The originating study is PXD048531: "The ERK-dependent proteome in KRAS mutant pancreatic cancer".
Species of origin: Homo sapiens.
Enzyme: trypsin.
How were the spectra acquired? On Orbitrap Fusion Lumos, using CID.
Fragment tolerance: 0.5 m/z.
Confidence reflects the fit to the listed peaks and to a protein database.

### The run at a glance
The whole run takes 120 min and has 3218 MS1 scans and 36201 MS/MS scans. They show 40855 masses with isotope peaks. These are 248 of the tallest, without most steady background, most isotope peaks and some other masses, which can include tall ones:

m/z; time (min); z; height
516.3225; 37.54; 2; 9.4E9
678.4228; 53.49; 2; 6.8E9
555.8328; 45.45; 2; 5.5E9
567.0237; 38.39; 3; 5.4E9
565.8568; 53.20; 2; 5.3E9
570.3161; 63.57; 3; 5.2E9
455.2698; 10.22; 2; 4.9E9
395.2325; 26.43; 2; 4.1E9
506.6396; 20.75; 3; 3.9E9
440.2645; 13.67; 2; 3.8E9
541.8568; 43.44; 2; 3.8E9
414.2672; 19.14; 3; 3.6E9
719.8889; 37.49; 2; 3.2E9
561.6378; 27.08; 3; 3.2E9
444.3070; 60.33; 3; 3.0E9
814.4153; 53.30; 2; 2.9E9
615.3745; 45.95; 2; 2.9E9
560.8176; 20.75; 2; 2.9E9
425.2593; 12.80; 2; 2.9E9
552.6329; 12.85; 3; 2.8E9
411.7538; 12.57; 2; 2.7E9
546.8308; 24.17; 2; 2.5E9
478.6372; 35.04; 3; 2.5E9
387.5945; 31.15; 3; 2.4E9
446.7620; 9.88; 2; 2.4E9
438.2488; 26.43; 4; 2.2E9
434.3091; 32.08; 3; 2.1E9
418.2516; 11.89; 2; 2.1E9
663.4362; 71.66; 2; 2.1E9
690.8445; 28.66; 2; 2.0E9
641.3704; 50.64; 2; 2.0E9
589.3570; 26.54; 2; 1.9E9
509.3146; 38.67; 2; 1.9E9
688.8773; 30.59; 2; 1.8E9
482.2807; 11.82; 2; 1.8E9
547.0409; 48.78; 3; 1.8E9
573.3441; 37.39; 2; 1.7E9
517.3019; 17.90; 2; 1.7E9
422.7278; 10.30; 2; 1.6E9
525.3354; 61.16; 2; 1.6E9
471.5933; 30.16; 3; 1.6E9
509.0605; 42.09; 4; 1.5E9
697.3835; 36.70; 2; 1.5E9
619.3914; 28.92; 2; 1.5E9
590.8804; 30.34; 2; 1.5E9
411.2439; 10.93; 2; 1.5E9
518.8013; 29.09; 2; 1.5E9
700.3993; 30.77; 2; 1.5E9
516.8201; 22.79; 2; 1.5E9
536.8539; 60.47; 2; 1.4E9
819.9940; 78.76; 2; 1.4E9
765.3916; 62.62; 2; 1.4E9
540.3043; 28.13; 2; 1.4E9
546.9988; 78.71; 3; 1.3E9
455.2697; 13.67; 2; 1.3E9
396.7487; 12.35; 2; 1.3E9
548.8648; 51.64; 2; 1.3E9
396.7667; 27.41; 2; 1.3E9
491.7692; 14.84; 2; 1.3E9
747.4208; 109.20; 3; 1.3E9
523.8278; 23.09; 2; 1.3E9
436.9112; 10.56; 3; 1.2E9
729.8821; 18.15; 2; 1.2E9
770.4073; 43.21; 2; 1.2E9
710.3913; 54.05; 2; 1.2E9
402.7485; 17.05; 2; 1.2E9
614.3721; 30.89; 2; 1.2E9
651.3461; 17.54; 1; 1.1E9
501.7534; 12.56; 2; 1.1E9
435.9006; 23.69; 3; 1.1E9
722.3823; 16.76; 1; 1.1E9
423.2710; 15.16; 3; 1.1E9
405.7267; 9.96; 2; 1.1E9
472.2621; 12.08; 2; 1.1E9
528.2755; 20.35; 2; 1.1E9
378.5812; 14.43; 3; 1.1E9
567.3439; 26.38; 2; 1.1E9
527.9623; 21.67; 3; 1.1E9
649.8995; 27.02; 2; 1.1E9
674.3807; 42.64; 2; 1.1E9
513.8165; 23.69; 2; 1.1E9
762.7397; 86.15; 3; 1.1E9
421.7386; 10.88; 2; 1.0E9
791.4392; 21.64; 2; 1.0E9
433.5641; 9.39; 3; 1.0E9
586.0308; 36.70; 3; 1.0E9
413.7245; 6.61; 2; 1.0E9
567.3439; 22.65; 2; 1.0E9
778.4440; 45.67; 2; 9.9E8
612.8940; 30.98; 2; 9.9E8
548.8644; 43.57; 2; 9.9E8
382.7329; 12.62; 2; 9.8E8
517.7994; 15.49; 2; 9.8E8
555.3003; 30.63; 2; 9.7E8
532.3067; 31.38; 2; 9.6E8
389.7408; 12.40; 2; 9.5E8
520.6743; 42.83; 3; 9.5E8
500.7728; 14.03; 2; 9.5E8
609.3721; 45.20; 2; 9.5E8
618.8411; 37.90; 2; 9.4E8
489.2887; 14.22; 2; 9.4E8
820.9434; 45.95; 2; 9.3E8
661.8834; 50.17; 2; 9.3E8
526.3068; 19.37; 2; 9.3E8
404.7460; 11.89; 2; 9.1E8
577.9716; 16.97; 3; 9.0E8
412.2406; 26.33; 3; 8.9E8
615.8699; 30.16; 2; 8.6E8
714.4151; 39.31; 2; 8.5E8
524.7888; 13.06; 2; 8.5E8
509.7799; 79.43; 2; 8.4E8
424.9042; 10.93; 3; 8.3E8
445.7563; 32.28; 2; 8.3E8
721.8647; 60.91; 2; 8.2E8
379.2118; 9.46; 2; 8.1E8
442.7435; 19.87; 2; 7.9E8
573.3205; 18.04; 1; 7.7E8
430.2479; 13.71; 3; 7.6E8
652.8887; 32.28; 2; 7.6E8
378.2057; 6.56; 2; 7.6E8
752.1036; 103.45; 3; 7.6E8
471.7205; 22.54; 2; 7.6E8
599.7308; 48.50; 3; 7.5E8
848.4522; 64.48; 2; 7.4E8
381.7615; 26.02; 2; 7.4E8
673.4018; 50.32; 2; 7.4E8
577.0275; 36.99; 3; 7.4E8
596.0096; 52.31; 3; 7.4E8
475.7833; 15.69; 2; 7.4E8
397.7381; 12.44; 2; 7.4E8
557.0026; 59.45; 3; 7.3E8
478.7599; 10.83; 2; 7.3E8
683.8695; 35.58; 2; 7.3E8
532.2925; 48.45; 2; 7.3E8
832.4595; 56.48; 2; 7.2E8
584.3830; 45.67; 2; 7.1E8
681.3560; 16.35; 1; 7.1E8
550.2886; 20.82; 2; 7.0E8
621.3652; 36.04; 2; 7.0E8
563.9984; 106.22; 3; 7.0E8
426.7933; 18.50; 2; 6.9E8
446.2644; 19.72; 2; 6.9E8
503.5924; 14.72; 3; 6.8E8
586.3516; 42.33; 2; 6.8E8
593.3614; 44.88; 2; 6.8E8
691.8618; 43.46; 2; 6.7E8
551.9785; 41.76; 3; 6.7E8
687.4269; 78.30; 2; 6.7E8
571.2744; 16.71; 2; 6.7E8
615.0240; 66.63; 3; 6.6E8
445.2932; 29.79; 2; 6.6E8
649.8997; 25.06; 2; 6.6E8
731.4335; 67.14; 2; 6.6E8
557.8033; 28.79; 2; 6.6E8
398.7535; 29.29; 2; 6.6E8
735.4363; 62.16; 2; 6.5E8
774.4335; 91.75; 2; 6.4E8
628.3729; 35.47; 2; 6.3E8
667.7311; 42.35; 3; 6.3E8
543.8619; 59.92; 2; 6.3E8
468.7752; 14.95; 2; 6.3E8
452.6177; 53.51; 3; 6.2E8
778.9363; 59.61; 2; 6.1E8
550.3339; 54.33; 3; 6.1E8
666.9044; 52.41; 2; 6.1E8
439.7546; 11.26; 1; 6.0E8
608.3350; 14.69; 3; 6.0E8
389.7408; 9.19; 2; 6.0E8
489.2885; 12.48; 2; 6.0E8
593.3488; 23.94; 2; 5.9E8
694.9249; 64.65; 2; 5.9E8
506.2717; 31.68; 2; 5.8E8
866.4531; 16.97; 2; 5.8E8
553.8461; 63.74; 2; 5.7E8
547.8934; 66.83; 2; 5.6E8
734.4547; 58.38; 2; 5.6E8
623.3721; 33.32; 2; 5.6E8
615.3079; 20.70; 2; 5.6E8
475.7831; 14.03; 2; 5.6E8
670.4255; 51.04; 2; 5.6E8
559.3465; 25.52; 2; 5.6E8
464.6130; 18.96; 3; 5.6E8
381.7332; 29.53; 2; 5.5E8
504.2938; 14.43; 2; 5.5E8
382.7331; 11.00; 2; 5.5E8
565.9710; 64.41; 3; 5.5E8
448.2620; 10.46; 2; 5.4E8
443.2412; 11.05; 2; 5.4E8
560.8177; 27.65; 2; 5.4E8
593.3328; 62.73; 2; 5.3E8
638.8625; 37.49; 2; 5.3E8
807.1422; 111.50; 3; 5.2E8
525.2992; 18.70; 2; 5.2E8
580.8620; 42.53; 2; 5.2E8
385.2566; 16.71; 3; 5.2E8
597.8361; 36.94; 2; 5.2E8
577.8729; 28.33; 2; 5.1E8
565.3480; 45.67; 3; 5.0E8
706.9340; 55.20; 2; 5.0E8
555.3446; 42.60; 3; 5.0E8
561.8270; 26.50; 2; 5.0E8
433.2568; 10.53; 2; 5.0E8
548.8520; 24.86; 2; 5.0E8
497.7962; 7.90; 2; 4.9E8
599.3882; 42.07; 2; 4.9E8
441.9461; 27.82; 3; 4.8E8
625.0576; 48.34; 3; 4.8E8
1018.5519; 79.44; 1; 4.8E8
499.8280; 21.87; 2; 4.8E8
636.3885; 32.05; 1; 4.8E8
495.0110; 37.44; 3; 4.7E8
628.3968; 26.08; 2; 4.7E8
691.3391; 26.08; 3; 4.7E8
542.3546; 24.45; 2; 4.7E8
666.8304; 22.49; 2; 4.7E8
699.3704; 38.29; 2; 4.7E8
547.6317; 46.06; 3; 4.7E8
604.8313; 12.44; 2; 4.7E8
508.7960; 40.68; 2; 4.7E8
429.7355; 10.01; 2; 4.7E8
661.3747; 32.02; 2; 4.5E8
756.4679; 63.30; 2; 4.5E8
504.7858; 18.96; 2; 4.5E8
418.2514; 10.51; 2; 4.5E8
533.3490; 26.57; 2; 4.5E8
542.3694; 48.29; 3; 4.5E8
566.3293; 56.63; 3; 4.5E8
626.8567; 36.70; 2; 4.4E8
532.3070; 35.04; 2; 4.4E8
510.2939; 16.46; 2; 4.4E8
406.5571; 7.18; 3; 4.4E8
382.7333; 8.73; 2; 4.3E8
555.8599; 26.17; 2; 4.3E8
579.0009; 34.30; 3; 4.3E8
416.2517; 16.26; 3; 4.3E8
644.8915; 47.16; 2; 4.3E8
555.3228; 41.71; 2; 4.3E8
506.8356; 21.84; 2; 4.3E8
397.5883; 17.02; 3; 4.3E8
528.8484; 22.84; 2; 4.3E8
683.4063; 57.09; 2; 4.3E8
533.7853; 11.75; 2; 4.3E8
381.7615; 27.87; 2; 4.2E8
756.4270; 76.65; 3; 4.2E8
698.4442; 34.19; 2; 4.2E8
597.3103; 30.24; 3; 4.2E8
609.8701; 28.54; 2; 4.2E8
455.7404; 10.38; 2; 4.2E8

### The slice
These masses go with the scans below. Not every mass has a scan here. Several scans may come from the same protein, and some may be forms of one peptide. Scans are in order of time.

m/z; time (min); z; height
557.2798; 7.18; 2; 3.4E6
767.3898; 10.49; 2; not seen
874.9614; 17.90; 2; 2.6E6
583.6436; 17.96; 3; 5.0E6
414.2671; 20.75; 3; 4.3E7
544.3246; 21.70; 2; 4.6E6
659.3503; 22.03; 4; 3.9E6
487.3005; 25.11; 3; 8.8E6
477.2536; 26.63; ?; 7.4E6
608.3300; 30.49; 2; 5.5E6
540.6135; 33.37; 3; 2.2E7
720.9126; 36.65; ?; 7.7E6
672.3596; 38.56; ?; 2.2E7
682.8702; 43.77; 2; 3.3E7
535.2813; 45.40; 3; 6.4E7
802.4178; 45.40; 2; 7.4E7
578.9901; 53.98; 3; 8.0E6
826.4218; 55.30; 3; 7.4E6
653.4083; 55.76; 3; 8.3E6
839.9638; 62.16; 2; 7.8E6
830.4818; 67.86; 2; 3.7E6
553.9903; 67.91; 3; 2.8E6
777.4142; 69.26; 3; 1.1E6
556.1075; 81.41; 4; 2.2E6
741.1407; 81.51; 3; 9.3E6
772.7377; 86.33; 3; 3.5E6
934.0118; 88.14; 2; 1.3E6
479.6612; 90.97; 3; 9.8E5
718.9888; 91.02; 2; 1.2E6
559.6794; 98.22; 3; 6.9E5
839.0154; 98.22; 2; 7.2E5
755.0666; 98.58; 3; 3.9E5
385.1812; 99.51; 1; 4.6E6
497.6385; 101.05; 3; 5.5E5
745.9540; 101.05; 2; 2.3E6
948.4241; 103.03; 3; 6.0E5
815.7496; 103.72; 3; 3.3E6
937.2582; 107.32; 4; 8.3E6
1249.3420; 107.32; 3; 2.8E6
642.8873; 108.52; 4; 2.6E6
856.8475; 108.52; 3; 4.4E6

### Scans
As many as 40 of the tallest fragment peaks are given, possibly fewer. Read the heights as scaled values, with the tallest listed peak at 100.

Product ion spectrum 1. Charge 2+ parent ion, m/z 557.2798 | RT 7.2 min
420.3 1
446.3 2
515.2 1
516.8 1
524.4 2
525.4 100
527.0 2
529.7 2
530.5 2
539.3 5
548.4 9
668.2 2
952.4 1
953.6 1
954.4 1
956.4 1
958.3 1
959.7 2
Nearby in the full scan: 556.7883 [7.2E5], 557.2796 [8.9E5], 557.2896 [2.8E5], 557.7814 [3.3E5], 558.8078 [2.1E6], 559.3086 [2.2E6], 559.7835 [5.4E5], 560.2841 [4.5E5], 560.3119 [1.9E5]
Possible identities: {"[+304.2071]-SM[+15.9949]ESSPR": "fairly high"}
From: Lysine-rich nucleolar protein 1 (KNOP1, Q1ED39)
Peaks accounted for: 446.3 -> y(4) | 539.3 -> b(2) | 548.4 -> prec-H2O++

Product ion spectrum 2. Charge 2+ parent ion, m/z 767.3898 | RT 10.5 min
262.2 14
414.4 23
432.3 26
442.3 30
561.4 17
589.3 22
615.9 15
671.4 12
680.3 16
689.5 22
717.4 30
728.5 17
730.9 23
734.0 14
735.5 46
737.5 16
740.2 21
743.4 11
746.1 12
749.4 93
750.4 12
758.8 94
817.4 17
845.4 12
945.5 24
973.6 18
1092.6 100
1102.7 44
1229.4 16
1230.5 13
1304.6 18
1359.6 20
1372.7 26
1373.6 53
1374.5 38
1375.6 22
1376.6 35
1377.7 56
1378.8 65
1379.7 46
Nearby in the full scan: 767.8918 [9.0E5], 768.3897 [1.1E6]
Possible identities: {"[+304.2071]-HFQQQEQER": "high"}
From: MAP7 domain-containing protein 1 (MAP7D1, Q3KQU3)
Peaks accounted for: 432.3 -> y(3) | 817.4 -> y(6) | 945.5 -> y(7) | 1092.6 -> y(8) | 442.3 -> b(1) | 589.3 -> b(2) | 717.4 -> b(3) | 845.4 -> b(4) | 973.6 -> b(5) | 1102.7 -> b(6) | 615.9 -> b(7)++ | 1359.6 -> b(8) | 680.3 -> b(8)++ | 671.4 -> y(5)-H2O | 414.4 -> a(1) | 561.4 -> a(2) or y(4) | 689.5 -> a(3) or y(5) | 758.8 -> prec-H2O++

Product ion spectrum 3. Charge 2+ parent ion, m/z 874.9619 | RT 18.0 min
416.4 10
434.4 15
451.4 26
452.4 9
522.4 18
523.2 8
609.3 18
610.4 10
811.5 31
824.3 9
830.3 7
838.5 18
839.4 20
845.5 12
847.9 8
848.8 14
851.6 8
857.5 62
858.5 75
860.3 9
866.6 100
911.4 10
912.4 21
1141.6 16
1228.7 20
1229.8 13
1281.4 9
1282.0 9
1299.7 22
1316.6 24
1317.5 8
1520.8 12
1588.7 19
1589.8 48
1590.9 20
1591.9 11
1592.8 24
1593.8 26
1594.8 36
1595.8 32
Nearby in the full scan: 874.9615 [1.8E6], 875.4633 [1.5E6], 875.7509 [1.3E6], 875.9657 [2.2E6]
Possible identities: {"[+304.2071]-ESSTESSQSAK[+304.2071]": "high"}
From: Chloride channel CLIC-like protein 1 (CLCC1, Q96S66)
Peaks accounted for: 451.4 -> y(1) | 522.4 -> y(2) | 609.3 -> y(3) | 1141.6 -> y(8) | 1228.7 -> y(9) | 434.4 -> b(1) | 838.5 -> b(5) | 452.4 -> y(1) M+1 | 523.2 -> y(2) M+1 | 1229.8 -> y(9) M+1

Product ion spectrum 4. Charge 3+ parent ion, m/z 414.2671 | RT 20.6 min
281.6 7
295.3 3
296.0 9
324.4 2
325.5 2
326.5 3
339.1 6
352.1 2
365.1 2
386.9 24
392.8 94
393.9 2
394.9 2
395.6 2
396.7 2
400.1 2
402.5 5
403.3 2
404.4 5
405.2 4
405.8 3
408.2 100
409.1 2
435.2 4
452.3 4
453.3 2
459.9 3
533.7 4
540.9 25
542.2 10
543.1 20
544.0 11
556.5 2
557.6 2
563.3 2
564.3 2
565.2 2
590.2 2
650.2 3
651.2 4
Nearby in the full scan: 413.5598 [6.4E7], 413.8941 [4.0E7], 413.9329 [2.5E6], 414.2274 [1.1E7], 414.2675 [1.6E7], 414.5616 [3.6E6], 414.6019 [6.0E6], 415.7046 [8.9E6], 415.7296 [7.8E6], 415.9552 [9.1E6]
Possible identities: unidentified

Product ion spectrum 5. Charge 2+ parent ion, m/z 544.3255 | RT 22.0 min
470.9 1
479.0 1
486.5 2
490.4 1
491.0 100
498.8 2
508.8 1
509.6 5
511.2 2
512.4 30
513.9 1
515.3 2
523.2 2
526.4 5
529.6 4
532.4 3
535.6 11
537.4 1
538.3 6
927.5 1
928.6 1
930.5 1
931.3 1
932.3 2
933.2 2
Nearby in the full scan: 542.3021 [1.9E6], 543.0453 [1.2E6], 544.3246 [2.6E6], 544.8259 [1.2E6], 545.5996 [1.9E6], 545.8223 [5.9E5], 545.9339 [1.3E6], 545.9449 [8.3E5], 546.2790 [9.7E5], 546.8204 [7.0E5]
Possible identities: none found

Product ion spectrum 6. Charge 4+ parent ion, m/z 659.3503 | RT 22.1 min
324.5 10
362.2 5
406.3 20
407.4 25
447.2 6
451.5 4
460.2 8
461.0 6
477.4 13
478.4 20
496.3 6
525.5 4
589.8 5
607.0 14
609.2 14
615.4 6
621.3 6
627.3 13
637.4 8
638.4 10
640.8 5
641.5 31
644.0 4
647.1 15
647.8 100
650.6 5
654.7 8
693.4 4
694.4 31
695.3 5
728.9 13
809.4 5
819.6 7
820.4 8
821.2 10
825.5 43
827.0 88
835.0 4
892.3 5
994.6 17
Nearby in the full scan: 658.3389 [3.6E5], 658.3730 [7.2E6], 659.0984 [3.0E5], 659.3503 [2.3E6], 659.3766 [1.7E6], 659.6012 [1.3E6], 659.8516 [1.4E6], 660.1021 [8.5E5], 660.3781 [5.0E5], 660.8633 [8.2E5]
Possible identities: {"[+304.2071]-GVMGGQSAGPQHTEAETIQK[+304.2071]": "fairly high"}
From: General vesicular transport factor p115 (USO1, O60763)
Peaks accounted for: 451.5 -> y(1) | 362.2 -> b(1) | 821.2 -> b(14)++

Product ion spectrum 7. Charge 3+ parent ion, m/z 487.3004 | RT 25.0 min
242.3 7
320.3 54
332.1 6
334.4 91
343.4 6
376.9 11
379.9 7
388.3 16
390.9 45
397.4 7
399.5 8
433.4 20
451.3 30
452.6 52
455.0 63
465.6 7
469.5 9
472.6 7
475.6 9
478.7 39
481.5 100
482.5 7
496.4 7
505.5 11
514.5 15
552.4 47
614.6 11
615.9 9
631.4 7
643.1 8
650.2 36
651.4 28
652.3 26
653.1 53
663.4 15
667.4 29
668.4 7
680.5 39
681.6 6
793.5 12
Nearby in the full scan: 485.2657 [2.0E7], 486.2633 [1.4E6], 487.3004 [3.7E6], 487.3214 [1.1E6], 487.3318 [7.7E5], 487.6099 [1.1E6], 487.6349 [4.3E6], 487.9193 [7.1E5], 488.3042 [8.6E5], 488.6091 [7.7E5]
Possible identities: {"[+304.2071]-QPHLQTK[+304.2071]": "high"}
From: Nucleolar and spindle-associated protein 1 (NUSAP1, Q9BXS6)
Peaks accounted for: 451.3 -> y(1) | 552.4 -> y(2) | 680.5 -> y(3) | 793.5 -> y(4) | 397.4 -> y(4)++ | 514.5 -> y(6)++ | 343.4 -> y(6)+++ | 433.4 -> b(1) | 667.4 -> b(3) | 334.4 -> b(3)++ | 390.9 -> b(4)++ | 455.0 -> b(5)++ | 663.4 -> y(3)-NH3 | 388.3 -> y(4)-H2O++ | 496.4 -> b(6)-H2O++ | 505.5 -> b(6)++ or y(6)-H2O++ | 481.5 -> prec-H2O+++ | 668.4 -> b(3) M+1 | 681.6 -> y(3) M+1

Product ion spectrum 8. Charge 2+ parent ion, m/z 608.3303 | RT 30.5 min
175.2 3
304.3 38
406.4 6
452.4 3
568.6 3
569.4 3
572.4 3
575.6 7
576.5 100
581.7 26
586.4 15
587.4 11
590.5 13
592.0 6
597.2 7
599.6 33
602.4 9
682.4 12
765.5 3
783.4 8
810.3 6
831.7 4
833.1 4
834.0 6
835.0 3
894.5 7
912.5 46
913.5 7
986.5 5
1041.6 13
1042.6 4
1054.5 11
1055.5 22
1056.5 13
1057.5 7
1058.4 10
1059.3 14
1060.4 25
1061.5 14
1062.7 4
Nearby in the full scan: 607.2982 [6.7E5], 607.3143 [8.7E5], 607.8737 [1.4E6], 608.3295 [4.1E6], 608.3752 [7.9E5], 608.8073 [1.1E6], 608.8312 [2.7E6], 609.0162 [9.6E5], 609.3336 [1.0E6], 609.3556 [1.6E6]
Possible identities: {"[+304.2071]-TYITEER": "high"}
From: MAX gene-associated protein (MGA, Q8IWI9)
Peaks accounted for: 175.2 -> y(1) | 304.3 -> y(2) | 810.3 -> y(6) | 406.4 -> b(1) | 569.4 -> b(2) | 682.4 -> b(3) | 783.4 -> b(4) | 912.5 -> b(5) | 1041.6 -> b(6) | 765.5 -> b(4)-H2O | 894.5 -> b(5)-H2O | 599.6 -> prec-H2O++ | 913.5 -> b(5) M+1 | 1042.6 -> b(6) M+1

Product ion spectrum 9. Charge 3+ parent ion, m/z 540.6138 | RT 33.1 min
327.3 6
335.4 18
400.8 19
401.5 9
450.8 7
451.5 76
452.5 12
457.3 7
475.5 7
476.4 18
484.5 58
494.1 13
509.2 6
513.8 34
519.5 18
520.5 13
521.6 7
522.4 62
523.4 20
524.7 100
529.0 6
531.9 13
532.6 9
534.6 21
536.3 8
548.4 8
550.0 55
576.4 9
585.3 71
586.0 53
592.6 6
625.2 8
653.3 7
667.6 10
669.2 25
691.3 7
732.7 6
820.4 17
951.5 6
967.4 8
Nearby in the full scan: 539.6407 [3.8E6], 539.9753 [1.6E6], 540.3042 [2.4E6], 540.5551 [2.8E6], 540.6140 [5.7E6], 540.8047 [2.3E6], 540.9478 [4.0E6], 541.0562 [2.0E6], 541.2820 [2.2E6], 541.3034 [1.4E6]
Possible identities: {"[+304.2071]-QEEEMM[+15.9949]AK[+304.2071]": "medium", "[+304.2071]-QEEEM[+15.9949]MAK[+304.2071]": "very low"}
From: Myosin-9 (MYH9, P35579)
Peaks accounted for (first sequence): 451.5 -> y(1) | 522.4 -> y(2) | 669.2 -> y(3) | 335.4 -> y(3)++ | 400.8 -> y(4)++ | 691.3 -> b(3) | 820.4 -> b(4) | 951.5 -> b(5) | 476.4 -> b(5)++ | 550.0 -> b(6)++ | 585.3 -> b(7)++ | 576.4 -> b(7)-H2O++ | 452.5 -> y(1) M+1 | 523.4 -> y(2) M+1

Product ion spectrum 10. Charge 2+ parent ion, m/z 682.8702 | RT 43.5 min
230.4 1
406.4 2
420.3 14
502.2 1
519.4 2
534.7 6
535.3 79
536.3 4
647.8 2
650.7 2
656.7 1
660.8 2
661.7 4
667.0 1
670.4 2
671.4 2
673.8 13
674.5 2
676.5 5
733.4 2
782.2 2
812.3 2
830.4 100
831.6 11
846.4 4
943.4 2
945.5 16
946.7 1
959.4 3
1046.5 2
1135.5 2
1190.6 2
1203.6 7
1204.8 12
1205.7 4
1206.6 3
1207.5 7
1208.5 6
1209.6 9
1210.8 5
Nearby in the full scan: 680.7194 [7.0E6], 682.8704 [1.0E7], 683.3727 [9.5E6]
Possible identities: {"[+304.2071]-DDPTLLSSGR": "high"}
From: Protein-L-isoaspartate(D-aspartate) O-methyltransferase (PCMT1, P22061)
Peaks accounted for: 519.4 -> y(5) | 830.4 -> y(8) | 945.5 -> y(9) | 420.3 -> b(1) | 535.3 -> b(2) | 846.4 -> b(5) | 959.4 -> b(6) | 1046.5 -> b(7) | 1190.6 -> b(9) | 502.2 -> y(5)-NH3 | 673.8 -> prec-H2O++ | 536.3 -> b(2) M+1 | 831.6 -> y(8) M+1 | 946.7 -> y(9) M+1

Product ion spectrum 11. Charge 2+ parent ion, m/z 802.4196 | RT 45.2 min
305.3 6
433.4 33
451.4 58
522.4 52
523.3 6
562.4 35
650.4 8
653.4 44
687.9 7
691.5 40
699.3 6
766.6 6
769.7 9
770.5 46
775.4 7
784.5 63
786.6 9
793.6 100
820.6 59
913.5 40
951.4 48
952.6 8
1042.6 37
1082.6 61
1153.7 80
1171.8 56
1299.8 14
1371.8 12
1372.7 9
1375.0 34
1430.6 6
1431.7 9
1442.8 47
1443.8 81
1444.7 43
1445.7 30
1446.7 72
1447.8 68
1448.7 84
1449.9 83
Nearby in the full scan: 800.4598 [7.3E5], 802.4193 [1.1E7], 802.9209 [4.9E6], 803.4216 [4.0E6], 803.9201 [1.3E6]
Possible identities: {"[+304.2071]-QEEEMMAK[+304.2071]": "high"}
From: Myosin-9 (MYH9, P35579)
Peaks accounted for: 451.4 -> y(1) | 522.4 -> y(2) | 653.4 -> y(3) | 784.5 -> y(4) | 913.5 -> y(5) | 1042.6 -> y(6) | 1171.8 -> y(7) | 433.4 -> b(1) | 562.4 -> b(2) | 691.5 -> b(3) | 820.6 -> b(4) | 951.4 -> b(5) | 1082.6 -> b(6) | 1153.7 -> b(7) | 766.6 -> y(4)-H2O | 793.6 -> prec-H2O++ | 523.3 -> y(2) M+1 | 952.6 -> b(5) M+1

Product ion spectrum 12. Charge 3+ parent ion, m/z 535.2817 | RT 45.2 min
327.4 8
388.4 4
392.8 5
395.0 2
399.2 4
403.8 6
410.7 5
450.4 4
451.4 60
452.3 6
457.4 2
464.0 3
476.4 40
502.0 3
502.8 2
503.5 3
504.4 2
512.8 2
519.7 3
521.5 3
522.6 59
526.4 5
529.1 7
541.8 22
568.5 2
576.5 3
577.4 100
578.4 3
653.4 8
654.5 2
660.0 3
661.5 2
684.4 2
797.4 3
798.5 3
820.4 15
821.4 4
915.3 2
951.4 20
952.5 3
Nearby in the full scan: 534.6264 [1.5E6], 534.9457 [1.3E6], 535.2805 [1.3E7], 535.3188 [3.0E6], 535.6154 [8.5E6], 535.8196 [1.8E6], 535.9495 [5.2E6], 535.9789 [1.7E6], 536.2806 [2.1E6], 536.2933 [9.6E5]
Same neutral mass as scan 11, in a different charge state and at about the same time. Shared peaks include scan 11's b(4), b(5), y(1), y(2) and y(3).
Possible identities: {"[+304.2071]-QEEEMMAK[+304.2071]": "high"}
From: Myosin-9 (MYH9, P35579)
Peaks accounted for: 451.4 -> y(1) | 522.6 -> y(2) | 653.4 -> y(3) | 327.4 -> y(3)++ | 392.8 -> y(4)++ | 820.4 -> b(4) | 410.7 -> b(4)++ | 951.4 -> b(5) | 476.4 -> b(5)++ | 541.8 -> b(6)++ | 577.4 -> b(7)++ | 452.3 -> y(1) M+1 | 654.5 -> y(3) M+1 | 821.4 -> b(4) M+1 | 952.5 -> b(5) M+1

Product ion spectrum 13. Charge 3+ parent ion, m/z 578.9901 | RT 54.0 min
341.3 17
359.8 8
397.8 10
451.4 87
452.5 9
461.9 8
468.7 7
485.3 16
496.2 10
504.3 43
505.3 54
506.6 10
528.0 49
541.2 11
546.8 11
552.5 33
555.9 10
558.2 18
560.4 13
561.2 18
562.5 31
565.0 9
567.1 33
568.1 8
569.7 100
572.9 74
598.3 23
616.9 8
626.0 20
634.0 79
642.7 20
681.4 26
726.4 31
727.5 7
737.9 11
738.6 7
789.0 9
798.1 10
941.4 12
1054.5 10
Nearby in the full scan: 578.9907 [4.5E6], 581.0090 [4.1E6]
Possible identities: {"NQELLQSQLTEK[+304.2071]": "high"}
From: General vesicular transport factor p115 (USO1, O60763)
Peaks accounted for: 451.4 -> y(1) | 681.4 -> y(3) | 341.3 -> y(3)++ | 397.8 -> y(4)++ | 461.9 -> y(5)++ | 505.3 -> y(6)++ | 626.0 -> y(8)++ | 485.3 -> b(4) | 598.3 -> b(5) | 726.4 -> b(6) | 941.4 -> b(8) | 1054.5 -> b(9) | 528.0 -> b(9)++ | 642.7 -> b(11)++ | 560.4 -> y(7)-H2O++ | 616.9 -> y(8)-H2O++ | 634.0 -> b(11)-H2O++ | 572.9 -> prec-H2O+++ | 452.5 -> y(1) M+1 | 727.5 -> b(6) M+1

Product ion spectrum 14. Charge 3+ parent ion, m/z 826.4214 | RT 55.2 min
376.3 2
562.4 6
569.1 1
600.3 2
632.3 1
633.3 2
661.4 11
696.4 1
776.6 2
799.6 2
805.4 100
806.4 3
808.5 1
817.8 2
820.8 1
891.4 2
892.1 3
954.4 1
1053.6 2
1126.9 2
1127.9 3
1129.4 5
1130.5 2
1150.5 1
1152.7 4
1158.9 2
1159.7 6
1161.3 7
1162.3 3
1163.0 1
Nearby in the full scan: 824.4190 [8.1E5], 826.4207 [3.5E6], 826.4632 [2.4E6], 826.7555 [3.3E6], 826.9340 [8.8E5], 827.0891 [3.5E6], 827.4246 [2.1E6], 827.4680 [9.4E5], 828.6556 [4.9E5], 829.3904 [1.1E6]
Possible identities: {"[+304.2071]-M[+15.9949]EDSVGC[+57.0215]LETAEEVK[+304.2071]R": "low"}
From: Myosin-9 (MYH9, P35579), if the peptide is right
Peaks accounted for: nothing assigned

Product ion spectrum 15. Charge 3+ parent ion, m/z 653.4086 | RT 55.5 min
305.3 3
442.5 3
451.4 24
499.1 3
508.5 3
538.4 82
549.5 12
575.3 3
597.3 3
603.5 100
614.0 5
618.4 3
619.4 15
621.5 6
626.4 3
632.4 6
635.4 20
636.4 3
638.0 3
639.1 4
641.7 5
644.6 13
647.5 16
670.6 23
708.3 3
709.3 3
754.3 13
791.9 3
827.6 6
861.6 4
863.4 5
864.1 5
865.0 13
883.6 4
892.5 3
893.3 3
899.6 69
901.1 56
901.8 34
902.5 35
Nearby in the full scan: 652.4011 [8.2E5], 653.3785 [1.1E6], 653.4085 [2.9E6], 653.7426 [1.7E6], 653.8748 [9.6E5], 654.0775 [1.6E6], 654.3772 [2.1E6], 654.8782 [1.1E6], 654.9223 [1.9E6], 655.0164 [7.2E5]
Possible identities: {"[+304.2071]-AQDIETLK[+304.2071]K[+304.2071]": "high"}
From: Transcription elongation factor SPT6 (SUPT6H, Q7KZ85)
Peaks accounted for: 451.4 -> y(1) | 883.6 -> y(2) | 442.5 -> y(2)++ | 549.5 -> y(4)++ | 614.0 -> y(5)++ | 670.6 -> y(6)++ | 619.4 -> b(3) | 861.6 -> b(5) | 538.4 -> b(7)++ | 754.3 -> b(8)++ | 647.5 -> prec-H2O+++

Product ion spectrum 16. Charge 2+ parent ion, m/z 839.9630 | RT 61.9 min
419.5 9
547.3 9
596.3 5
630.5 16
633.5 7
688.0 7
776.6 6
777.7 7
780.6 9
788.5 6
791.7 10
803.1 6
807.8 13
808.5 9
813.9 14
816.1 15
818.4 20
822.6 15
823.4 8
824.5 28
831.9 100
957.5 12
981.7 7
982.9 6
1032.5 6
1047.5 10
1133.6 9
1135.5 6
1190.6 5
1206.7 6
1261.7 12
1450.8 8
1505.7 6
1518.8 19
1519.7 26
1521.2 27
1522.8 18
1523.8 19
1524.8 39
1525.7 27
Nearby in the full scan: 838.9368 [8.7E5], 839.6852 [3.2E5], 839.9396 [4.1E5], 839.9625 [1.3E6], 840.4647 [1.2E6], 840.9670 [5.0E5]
Possible identities: {"[+304.2071]-NQTQLNTTWLR": "low"}
From: Pseudouridylate synthase 7 homolog (PUS7, Q96PZ0), if the peptide is right
Peaks accounted for: 419.5 -> b(1) | 547.3 -> b(2) | 776.6 -> b(4) | 630.5 -> b(3)-H2O | 831.9 -> prec-NH3++

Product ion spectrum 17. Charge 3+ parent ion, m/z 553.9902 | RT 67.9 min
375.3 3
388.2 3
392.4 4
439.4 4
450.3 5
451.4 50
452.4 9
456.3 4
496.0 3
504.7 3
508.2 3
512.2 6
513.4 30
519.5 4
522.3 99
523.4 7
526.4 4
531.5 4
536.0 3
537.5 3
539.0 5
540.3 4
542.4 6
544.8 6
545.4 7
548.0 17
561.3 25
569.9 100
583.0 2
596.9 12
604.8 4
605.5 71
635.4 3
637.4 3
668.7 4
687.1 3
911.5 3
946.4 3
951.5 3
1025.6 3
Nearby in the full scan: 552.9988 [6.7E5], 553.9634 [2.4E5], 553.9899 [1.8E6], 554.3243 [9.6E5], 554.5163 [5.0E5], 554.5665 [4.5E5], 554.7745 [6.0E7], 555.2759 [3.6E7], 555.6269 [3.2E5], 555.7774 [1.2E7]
Possible identities: {"[+304.2071]-YSDLQNLAK[+304.2071]": "high"}
From: Nucleolar and spindle-associated protein 1 (NUSAP1, Q9BXS6)
Peaks accounted for: 451.4 -> y(1) | 522.3 -> y(2) | 635.4 -> y(3) | 375.3 -> y(4)++ | 439.4 -> y(5)++ | 496.0 -> y(6)++ | 596.9 -> y(8)++ | 911.5 -> b(5) | 456.3 -> b(5)++ | 1025.6 -> b(6) | 513.4 -> b(6)++ | 569.9 -> b(7)++ | 605.5 -> b(8)++ | 548.0 -> prec-H2O+++ | 452.4 -> y(1) M+1 | 523.4 -> y(2) M+1

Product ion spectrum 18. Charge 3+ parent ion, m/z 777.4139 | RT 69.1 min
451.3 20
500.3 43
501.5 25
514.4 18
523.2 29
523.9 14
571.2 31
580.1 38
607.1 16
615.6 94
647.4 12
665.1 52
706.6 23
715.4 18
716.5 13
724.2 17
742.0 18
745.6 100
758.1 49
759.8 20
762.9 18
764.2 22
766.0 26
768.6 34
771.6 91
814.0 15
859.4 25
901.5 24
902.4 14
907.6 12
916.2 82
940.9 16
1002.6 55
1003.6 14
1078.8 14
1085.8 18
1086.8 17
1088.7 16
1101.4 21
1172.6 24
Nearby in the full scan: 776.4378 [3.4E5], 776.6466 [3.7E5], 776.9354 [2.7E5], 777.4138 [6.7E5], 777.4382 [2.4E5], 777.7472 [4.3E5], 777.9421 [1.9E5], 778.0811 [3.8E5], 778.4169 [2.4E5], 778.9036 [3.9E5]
Possible identities: {"[+304.2071]-TQIC[+57.0215]HTLAVTC[+57.0215]QLPIDR": "high"}
From: DNA repair protein RAD51 homolog 1 (RAD51, Q06609)
Peaks accounted for: 500.3 -> y(4) | 901.5 -> y(7) | 451.3 -> y(7)++ | 1002.6 -> y(8) | 1172.6 -> y(10) | 762.9 -> y(13)++ | 647.4 -> b(3) | 523.2 -> b(6)++ | 580.1 -> b(7)++ | 615.6 -> b(8)++ | 665.1 -> b(9)++ | 715.4 -> b(10)++ | 859.4 -> b(12)++ | 916.2 -> b(13)++ | 1078.8 -> b(16)++ | 706.6 -> b(10)-H2O++ | 771.6 -> prec-H2O+++ | 902.4 -> y(7) M+1 | 1003.6 -> y(8) M+1

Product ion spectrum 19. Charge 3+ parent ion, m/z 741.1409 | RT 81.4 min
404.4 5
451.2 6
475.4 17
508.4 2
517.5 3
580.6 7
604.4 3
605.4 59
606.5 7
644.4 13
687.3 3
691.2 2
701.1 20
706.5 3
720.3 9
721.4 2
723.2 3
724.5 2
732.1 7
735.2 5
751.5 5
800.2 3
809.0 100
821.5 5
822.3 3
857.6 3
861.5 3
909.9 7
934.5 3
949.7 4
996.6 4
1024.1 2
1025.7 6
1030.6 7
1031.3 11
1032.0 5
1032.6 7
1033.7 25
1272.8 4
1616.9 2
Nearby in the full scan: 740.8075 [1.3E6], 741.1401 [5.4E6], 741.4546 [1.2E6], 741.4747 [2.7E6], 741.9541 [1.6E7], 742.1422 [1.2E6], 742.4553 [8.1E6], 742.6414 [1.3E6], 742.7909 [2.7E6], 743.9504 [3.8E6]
Possible identities: {"[+304.2071]-VLK[+304.2071]PIQLTDPGK[+304.2071]": "high"}
From: RNA 3'-terminal phosphate cyclase-like protein (RCL1, Q9Y2P8)
Peaks accounted for: 451.2 -> y(1) | 508.4 -> y(2) | 605.4 -> y(3) | 720.3 -> y(4) | 821.5 -> y(5) | 934.5 -> y(6) | 1272.8 -> y(9) | 909.9 -> y(11)++ | 404.4 -> b(1) | 517.5 -> b(2) | 949.7 -> b(3) | 475.4 -> b(3)++ | 580.6 -> b(5)++ | 644.4 -> b(6)++ | 701.1 -> b(7)++ | 751.5 -> b(8)++ | 1616.9 -> b(9) | 809.0 -> b(9)++ | 857.6 -> b(10)++ | 800.2 -> b(9)-H2O++ | 606.5 -> y(3) M+1 | 721.4 -> y(4) M+1 | 822.3 -> y(5) M+1

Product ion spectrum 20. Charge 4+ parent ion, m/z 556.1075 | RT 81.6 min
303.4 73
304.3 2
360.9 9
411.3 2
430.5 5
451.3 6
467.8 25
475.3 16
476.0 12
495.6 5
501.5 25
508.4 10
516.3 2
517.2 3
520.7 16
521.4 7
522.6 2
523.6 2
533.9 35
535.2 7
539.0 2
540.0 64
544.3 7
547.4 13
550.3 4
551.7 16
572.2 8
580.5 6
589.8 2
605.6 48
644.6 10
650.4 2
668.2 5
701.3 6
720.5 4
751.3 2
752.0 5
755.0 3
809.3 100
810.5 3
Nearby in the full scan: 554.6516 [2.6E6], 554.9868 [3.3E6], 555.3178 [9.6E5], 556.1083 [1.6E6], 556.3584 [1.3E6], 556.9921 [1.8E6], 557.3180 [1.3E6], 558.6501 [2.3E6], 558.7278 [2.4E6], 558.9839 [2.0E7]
Same neutral mass as scan 19, in a different charge state and at about the same time. The peaks in common include scan 19's b(3)++, b(6)++, b(9)++, y(1), y(2), y(3) and y(4).
Possible identities: {"[+304.2071]-VLK[+304.2071]PIQLTDPGK[+304.2071]": "high"}
From: RNA 3'-terminal phosphate cyclase-like protein (RCL1, Q9Y2P8)
Peaks accounted for: 451.3 -> y(1) | 508.4 -> y(2) | 605.6 -> y(3) | 303.4 -> y(3)++ | 720.5 -> y(4) | 360.9 -> y(4)++ | 467.8 -> y(6)++ | 475.3 -> b(3)++ | 644.6 -> b(6)++ | 809.3 -> b(9)++ | 551.7 -> prec-H2O++++

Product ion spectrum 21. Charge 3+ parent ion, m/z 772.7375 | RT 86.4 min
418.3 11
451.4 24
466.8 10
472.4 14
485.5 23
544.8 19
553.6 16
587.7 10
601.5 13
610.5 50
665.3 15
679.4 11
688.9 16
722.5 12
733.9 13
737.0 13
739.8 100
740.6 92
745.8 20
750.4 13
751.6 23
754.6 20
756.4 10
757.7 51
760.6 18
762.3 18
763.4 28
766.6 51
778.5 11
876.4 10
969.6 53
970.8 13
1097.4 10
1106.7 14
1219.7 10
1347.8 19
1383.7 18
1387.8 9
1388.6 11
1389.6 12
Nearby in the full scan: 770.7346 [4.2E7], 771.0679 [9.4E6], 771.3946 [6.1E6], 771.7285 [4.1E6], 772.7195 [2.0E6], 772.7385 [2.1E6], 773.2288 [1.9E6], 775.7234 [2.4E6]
Possible identities: {"[+304.2071]-LTEGQGSEIQPGDLDPLSR": "fairly high"}
From: MAX gene-associated protein (MGA, Q8IWI9)
Peaks accounted for: 472.4 -> y(4) | 587.7 -> y(5) | 969.6 -> y(9) | 485.5 -> y(9)++ | 418.3 -> b(1) | 1106.7 -> b(8) | 1219.7 -> b(9) | 610.5 -> b(9)++ | 1347.8 -> b(10) | 751.6 -> b(12)++ | 601.5 -> b(9)-H2O++

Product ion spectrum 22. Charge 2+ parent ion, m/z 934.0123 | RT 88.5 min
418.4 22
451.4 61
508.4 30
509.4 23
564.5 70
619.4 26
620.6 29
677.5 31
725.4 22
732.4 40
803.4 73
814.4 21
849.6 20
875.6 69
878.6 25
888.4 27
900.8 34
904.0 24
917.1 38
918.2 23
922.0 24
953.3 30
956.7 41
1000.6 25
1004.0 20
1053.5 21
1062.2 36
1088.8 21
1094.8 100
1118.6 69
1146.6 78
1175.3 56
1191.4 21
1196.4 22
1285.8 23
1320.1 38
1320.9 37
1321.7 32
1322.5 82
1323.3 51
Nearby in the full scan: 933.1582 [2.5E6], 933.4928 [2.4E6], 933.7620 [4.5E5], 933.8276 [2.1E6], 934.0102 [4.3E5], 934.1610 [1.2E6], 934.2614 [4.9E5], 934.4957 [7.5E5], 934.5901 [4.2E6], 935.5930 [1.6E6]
Possible identities: none found

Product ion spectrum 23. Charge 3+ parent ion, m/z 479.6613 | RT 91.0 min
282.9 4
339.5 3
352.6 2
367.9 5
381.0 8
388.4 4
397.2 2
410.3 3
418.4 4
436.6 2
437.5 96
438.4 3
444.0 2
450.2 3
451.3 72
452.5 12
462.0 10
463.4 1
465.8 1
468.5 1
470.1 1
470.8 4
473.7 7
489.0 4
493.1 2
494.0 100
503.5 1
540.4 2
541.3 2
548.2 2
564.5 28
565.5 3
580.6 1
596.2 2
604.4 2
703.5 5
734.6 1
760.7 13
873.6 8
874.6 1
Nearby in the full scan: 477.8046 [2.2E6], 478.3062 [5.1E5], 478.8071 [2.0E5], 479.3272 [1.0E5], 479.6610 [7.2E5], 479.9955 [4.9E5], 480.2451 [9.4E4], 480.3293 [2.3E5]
Possible identities: {"[+304.2071]-SVIVGLIK[+304.2071]": "high"}
From: Ubiquitin-conjugating enzyme E2 variant 3 (UEVLD, Q8IX04)
Peaks accounted for: 451.3 -> y(1) | 564.5 -> y(2) | 282.9 -> y(2)++ | 339.5 -> y(3)++ | 734.6 -> y(4) | 367.9 -> y(4)++ | 703.5 -> b(4) | 381.0 -> b(5)++ | 873.6 -> b(6) | 437.5 -> b(6)++ | 494.0 -> b(7)++ | 452.5 -> y(1) M+1 | 565.5 -> y(2) M+1 | 874.6 -> b(6) M+1

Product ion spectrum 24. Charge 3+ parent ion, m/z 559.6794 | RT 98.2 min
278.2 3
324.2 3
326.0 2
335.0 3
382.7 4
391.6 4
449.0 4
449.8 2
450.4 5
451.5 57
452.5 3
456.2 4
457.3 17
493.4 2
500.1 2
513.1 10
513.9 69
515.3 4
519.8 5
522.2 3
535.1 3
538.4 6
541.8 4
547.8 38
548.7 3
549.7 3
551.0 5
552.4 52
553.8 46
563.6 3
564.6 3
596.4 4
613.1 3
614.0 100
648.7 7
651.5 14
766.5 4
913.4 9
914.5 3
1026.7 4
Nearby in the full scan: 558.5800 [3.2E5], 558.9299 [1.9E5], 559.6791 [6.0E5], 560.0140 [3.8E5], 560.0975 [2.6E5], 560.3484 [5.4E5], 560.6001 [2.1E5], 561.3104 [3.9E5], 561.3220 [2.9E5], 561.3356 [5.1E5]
Possible identities: {"[+304.2071]-QSFVFIVTK[+304.2071]": "high"}
From: Phosphopantothenate--cysteine ligase (PPCS, Q9HAB8)
Peaks accounted for: 451.5 -> y(1) | 552.4 -> y(2) | 651.5 -> y(3) | 382.7 -> y(4)++ | 766.5 -> b(4) | 913.4 -> b(5) | 457.3 -> b(5)++ | 1026.7 -> b(6) | 513.9 -> b(6)++ | 614.0 -> b(8)++ | 553.8 -> prec-H2O+++ | 452.5 -> y(1) M+1 | 914.5 -> b(5) M+1

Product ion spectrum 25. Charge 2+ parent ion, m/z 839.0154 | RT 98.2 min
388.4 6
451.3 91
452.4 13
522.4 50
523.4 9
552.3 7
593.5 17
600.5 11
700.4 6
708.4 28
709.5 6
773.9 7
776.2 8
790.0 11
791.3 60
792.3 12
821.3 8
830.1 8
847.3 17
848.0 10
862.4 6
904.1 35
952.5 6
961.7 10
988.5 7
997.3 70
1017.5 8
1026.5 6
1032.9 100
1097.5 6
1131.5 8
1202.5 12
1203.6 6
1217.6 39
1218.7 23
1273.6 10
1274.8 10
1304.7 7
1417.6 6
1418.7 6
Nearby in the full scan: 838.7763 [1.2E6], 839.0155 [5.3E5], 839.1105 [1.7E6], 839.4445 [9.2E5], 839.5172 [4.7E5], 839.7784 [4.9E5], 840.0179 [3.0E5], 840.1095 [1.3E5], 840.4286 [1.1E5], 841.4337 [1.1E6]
The same neutral mass as scan 24, at another charge and at about the same time. Shared peaks include scan 24's b(6), y(1) and y(2).
Possible identities: {"[+304.2071]-QSFVFIVTK[+304.2071]": "medium"}
From: Phosphopantothenate--cysteine ligase (PPCS, Q9HAB8), if the peptide is right
Peaks accounted for: 451.3 -> y(1) | 552.3 -> y(2) | 1026.5 -> b(6) | 830.1 -> prec-H2O++ | 452.4 -> y(1) M+1

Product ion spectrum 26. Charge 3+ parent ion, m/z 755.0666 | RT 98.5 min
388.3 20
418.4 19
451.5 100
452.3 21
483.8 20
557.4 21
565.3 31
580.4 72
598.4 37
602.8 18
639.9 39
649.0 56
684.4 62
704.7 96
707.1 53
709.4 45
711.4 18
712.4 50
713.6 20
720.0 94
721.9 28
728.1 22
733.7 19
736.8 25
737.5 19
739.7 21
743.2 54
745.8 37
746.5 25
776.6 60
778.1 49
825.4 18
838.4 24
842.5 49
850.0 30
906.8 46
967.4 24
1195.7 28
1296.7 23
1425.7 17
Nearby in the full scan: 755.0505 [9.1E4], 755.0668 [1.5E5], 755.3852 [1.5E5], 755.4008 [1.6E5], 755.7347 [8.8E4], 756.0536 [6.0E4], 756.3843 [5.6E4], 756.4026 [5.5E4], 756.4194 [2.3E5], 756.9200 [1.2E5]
Possible identities: {"[+304.2071]-IAEFTTN[+0.9840]LTEEEEK[+304.2071]": "low"}
From: Myosin-9 (MYH9, P35579), if the peptide is right
Peaks accounted for: 451.5 -> y(1) | 580.4 -> y(2) | 709.4 -> y(3) | 838.4 -> y(4) | 418.4 -> b(1) | 1195.7 -> b(8) | 598.4 -> b(8)++ | 1425.7 -> b(10) | 778.1 -> b(11)++ | 842.5 -> b(12)++ | 906.8 -> b(13)++ | 704.7 -> b(10)-H2O++ | 737.5 -> a(4) | 639.9 -> b(9)-H2O++ or y(8)-H2O++ | 649.0 -> y(8)++ or b(9)++ | 967.4 -> y(5) or b(6) | 1296.7 -> b(9) or y(8) | 452.3 -> y(1) M+1

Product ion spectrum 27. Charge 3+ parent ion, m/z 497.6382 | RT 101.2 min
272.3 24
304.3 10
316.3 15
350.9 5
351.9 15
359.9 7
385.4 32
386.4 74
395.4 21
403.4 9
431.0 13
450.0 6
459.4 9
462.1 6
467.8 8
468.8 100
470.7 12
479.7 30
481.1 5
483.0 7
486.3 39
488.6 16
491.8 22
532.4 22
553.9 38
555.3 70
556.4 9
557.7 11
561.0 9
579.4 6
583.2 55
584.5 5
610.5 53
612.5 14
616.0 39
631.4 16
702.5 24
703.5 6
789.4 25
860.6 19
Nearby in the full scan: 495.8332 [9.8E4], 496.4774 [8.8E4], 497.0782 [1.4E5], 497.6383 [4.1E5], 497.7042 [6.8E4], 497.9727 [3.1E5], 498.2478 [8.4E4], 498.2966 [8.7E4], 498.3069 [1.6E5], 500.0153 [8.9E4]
Possible identities: {"[+304.2071]-NIVSAFGIIPR": "high"}
From: Pseudouridylate synthase 7 homolog (PUS7, Q96PZ0)
Peaks accounted for: 272.3 -> y(2) | 385.4 -> y(3) | 555.3 -> y(5) | 702.5 -> y(6) | 351.9 -> y(6)++ | 860.6 -> y(8) | 431.0 -> y(8)++ | 532.4 -> b(2) | 631.4 -> b(3) | 359.9 -> b(4)++ | 789.4 -> b(5) | 395.4 -> b(5)++ | 468.8 -> b(6)++ | 553.9 -> b(8)++ | 610.5 -> b(9)++ | 386.4 -> b(5)-H2O++ | 491.8 -> prec-H2O+++ | 556.4 -> y(5) M+1 | 703.5 -> y(6) M+1

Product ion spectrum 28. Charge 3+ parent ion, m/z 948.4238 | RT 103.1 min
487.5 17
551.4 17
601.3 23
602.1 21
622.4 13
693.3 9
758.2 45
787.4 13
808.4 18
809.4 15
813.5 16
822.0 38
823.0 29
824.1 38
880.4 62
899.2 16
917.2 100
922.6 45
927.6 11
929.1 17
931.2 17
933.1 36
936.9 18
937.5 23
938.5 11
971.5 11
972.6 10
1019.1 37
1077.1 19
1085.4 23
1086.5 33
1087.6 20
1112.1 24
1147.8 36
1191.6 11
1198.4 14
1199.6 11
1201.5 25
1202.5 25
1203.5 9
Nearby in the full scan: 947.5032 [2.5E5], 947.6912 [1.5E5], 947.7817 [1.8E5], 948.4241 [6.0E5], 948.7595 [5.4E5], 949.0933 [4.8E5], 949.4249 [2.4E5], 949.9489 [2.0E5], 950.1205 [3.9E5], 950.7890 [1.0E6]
Possible identities: {"[+304.2071]-HDDDWIDPTDMLNYDAASGTMR": "high"}
From: Chloride channel CLIC-like protein 1 (CLCC1, Q96S66)
Peaks accounted for: 551.4 -> y(5) | 622.4 -> y(6) | 693.3 -> y(7) | 808.4 -> y(8) | 971.5 -> y(9) | 1085.4 -> y(10) | 1198.4 -> y(11) | 822.0 -> y(15)++ | 787.4 -> b(4) | 487.5 -> b(5)++ | 601.3 -> b(7)++ | 758.2 -> b(10)++ | 936.9 -> b(13)++ | 1086.5 -> b(6) or y(19)++ | 1201.5 -> b(7) or y(21)++

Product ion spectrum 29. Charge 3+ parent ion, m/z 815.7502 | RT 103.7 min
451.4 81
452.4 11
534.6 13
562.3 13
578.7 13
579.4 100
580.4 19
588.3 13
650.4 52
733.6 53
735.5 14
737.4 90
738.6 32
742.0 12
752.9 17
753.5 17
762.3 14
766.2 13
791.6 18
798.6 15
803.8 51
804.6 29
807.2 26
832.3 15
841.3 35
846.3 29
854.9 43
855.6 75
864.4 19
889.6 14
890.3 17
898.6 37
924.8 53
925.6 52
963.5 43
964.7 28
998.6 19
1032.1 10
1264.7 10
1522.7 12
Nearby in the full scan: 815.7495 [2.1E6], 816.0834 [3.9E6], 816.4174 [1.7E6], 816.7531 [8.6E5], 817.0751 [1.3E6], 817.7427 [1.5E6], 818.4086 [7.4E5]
Possible identities: {"[+304.2071]-PWFEVGDENSGWSAQK[+304.2071]": "high"}
From: General vesicular transport factor p115 (USO1, O60763)
Peaks accounted for: 451.4 -> y(1) | 579.4 -> y(2) | 650.4 -> y(3) | 737.4 -> y(4) | 534.6 -> y(7)++ | 742.0 -> y(11)++ | 791.6 -> y(12)++ | 588.3 -> b(2) | 735.5 -> b(3) | 864.4 -> b(4) | 963.5 -> b(5) | 1264.7 -> b(8) | 733.6 -> b(10)++ | 1522.7 -> b(11) | 762.3 -> b(11)++ | 854.9 -> b(12)++ | 898.6 -> b(13)++ | 562.3 -> y(2)-NH3 | 752.9 -> b(11)-H2O++ | 889.6 -> b(13)-H2O++ | 924.8 -> b(14)-H2O++ | 452.4 -> y(1) M+1 | 580.4 -> y(2) M+1 | 738.6 -> y(4) M+1

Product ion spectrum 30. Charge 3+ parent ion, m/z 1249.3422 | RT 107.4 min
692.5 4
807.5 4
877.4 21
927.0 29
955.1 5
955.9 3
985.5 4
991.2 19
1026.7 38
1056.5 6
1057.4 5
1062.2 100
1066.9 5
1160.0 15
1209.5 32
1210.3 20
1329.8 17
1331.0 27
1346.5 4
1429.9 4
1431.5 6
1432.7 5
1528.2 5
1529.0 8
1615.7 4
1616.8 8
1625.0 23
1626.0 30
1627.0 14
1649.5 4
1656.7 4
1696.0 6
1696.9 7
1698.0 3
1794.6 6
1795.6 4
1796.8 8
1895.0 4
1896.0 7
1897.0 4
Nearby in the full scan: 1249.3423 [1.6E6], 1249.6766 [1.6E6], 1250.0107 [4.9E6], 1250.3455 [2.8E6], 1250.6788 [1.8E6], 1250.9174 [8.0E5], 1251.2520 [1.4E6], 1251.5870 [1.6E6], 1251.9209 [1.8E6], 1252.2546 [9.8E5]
Possible identities: {"[+304.2071]-MGYAEEAPYDAIHVGAAAPVVPQALIDQLK[+304.2071]": "high"}
From: Protein-L-isoaspartate(D-aspartate) O-methyltransferase (PCMT1, P22061)
Peaks accounted for: 692.5 -> y(3) | 807.5 -> y(4) | 1329.8 -> y(9) | 1625.0 -> y(12) | 1696.0 -> y(13) | 1895.0 -> y(16) | 985.5 -> b(6) | 1056.5 -> b(7) | 1431.5 -> b(10) | 1615.7 -> b(12) | 877.4 -> b(13)++ | 955.1 -> b(15)++ | 1160.0 -> b(20)++ | 1209.5 -> b(21)++ | 1432.7 -> b(10) M+1 | 1696.9 -> y(13) M+1

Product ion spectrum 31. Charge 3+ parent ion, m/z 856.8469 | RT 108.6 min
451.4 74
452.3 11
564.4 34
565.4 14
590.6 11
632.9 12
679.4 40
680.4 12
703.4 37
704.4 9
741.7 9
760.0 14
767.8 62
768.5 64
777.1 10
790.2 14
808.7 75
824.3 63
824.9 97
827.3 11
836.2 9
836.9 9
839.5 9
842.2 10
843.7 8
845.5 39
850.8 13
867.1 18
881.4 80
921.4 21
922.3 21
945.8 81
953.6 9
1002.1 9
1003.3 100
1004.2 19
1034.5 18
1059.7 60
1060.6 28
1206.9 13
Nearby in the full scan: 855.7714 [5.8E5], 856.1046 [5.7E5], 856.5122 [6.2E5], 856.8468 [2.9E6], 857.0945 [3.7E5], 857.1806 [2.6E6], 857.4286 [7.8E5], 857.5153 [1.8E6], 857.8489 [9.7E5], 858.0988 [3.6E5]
Possible identities: {"[+304.2071]-K[+304.2071]ESPELLELIEDLK[+304.2071]": "high"}
From: Something about silencing protein 10 (UTP3, Q9NQZ2)
Peaks accounted for: 451.4 -> y(1) | 564.4 -> y(2) | 679.4 -> y(3) | 921.4 -> y(5) | 1034.5 -> y(6) | 760.0 -> y(10)++ | 953.6 -> b(3) | 590.6 -> b(5)++ | 703.4 -> b(7)++ | 767.8 -> b(8)++ | 824.9 -> b(9)++ | 881.4 -> b(10)++ | 945.8 -> b(11)++ | 1003.3 -> b(12)++ | 1059.7 -> b(13)++ | 808.7 -> y(11)++ or y(4) | 850.8 -> prec-H2O+++ | 452.3 -> y(1) M+1 | 565.4 -> y(2) M+1 | 680.4 -> y(3) M+1

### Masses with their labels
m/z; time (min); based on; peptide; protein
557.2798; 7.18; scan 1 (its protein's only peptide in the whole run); [+304.2071]-SM[+15.9949]ESSPR; KNOP1 (rests on one peptide)
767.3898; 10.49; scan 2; [+304.2071]-HFQQQEQER; MAP7D1
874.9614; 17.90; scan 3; [+304.2071]-ESSTESSQSAK[+304.2071]; CLCC1
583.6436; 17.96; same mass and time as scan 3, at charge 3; [+304.2071]-ESSTESSQSAK[+304.2071]; CLCC1
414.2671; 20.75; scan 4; unlabelled; -
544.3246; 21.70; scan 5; unlabelled; -
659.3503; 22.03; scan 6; [+304.2071]-GVMGGQSAGPQHTEAETIQK[+304.2071]; USO1
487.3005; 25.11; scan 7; [+304.2071]-QPHLQTK[+304.2071]; NUSAP1
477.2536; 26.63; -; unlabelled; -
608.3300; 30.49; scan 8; [+304.2071]-TYITEER; MGA
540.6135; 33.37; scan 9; [+304.2071]-QEEEMM[+15.9949]AK[+304.2071] (site uncertain); MYH9
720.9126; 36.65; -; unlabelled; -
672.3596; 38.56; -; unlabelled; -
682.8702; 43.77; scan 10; [+304.2071]-DDPTLLSSGR; PCMT1
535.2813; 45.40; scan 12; [+304.2071]-QEEEMMAK[+304.2071]; MYH9
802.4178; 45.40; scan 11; [+304.2071]-QEEEMMAK[+304.2071]; MYH9
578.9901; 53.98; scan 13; NQELLQSQLTEK[+304.2071]; USO1
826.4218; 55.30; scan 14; [+304.2071]-M[+15.9949]EDSVGC[+57.0215]LETAEEVK[+304.2071]R (uncertain); MYH9, if the peptide is right
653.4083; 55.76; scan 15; [+304.2071]-AQDIETLK[+304.2071]K[+304.2071]; SUPT6H
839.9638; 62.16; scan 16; [+304.2071]-NQTQLNTTWLR (uncertain); PUS7, if the peptide is right
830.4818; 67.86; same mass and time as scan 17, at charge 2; [+304.2071]-YSDLQNLAK[+304.2071]; NUSAP1
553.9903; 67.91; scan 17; [+304.2071]-YSDLQNLAK[+304.2071]; NUSAP1
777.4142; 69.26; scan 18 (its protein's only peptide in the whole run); [+304.2071]-TQIC[+57.0215]HTLAVTC[+57.0215]QLPIDR; RAD51 (rests on one peptide)
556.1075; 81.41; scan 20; [+304.2071]-VLK[+304.2071]PIQLTDPGK[+304.2071]; RCL1
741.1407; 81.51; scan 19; [+304.2071]-VLK[+304.2071]PIQLTDPGK[+304.2071]; RCL1
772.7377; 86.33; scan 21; [+304.2071]-LTEGQGSEIQPGDLDPLSR; MGA
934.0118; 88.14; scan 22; unlabelled; -
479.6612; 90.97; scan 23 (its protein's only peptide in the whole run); [+304.2071]-SVIVGLIK[+304.2071]; UEVLD (rests on one peptide)
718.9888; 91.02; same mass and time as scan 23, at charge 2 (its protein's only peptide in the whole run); [+304.2071]-SVIVGLIK[+304.2071]; UEVLD (rests on one peptide)
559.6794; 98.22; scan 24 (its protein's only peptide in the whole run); [+304.2071]-QSFVFIVTK[+304.2071]; PPCS (rests on one peptide)
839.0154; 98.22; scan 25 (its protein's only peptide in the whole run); [+304.2071]-QSFVFIVTK[+304.2071] (uncertain); PPCS, if the peptide is right (rests on one peptide)
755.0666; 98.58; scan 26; [+304.2071]-IAEFTTN[+0.9840]LTEEEEK[+304.2071] (only a guess); MYH9, if the peptide is right
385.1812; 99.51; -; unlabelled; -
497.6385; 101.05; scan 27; [+304.2071]-NIVSAFGIIPR; PUS7
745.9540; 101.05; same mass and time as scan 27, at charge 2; [+304.2071]-NIVSAFGIIPR; PUS7
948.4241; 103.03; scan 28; [+304.2071]-HDDDWIDPTDMLNYDAASGTMR; CLCC1
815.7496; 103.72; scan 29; [+304.2071]-PWFEVGDENSGWSAQK[+304.2071]; USO1
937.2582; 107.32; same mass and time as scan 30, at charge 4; [+304.2071]-MGYAEEAPYDAIHVGAAAPVVPQALIDQLK[+304.2071]; PCMT1
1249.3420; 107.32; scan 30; [+304.2071]-MGYAEEAPYDAIHVGAAAPVVPQALIDQLK[+304.2071]; PCMT1
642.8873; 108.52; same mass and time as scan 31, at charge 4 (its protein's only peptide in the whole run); [+304.2071]-K[+304.2071]ESPELLELIEDLK[+304.2071]; UTP3 (rests on one peptide)
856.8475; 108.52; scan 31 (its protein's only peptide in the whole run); [+304.2071]-K[+304.2071]ESPELLELIEDLK[+304.2071]; UTP3 (rests on one peptide)

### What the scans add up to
- Scans 3 and 28: 2 peptides of Chloride channel CLIC-like protein 1 (CLCC1, Q96S66). These scans cover residues 19-40 and 485-495 of its 551 residues.
- Scans 6, 13 and 29: 3 peptides of General vesicular transport factor p115 (USO1, O60763). These scans cover residues 6-25, 261-276 and 745-756 of its 962 residues.
- Scans 7 and 17: 2 peptides of Nucleolar and spindle-associated protein 1 (NUSAP1, Q9BXS6). These scans cover residues 14-22 and 405-411 of its 441 residues.
- Scans 8 and 21: 2 peptides of MAX gene-associated protein (MGA, Q8IWI9). These scans cover residues 294-312 and 1010-1016 of its 3065 residues.
- Scans 10 and 30: 2 peptides of Protein-L-isoaspartate(D-aspartate) O-methyltransferase (PCMT1, P22061). These scans cover residues 126-135 and 145-174 of its 227 residues.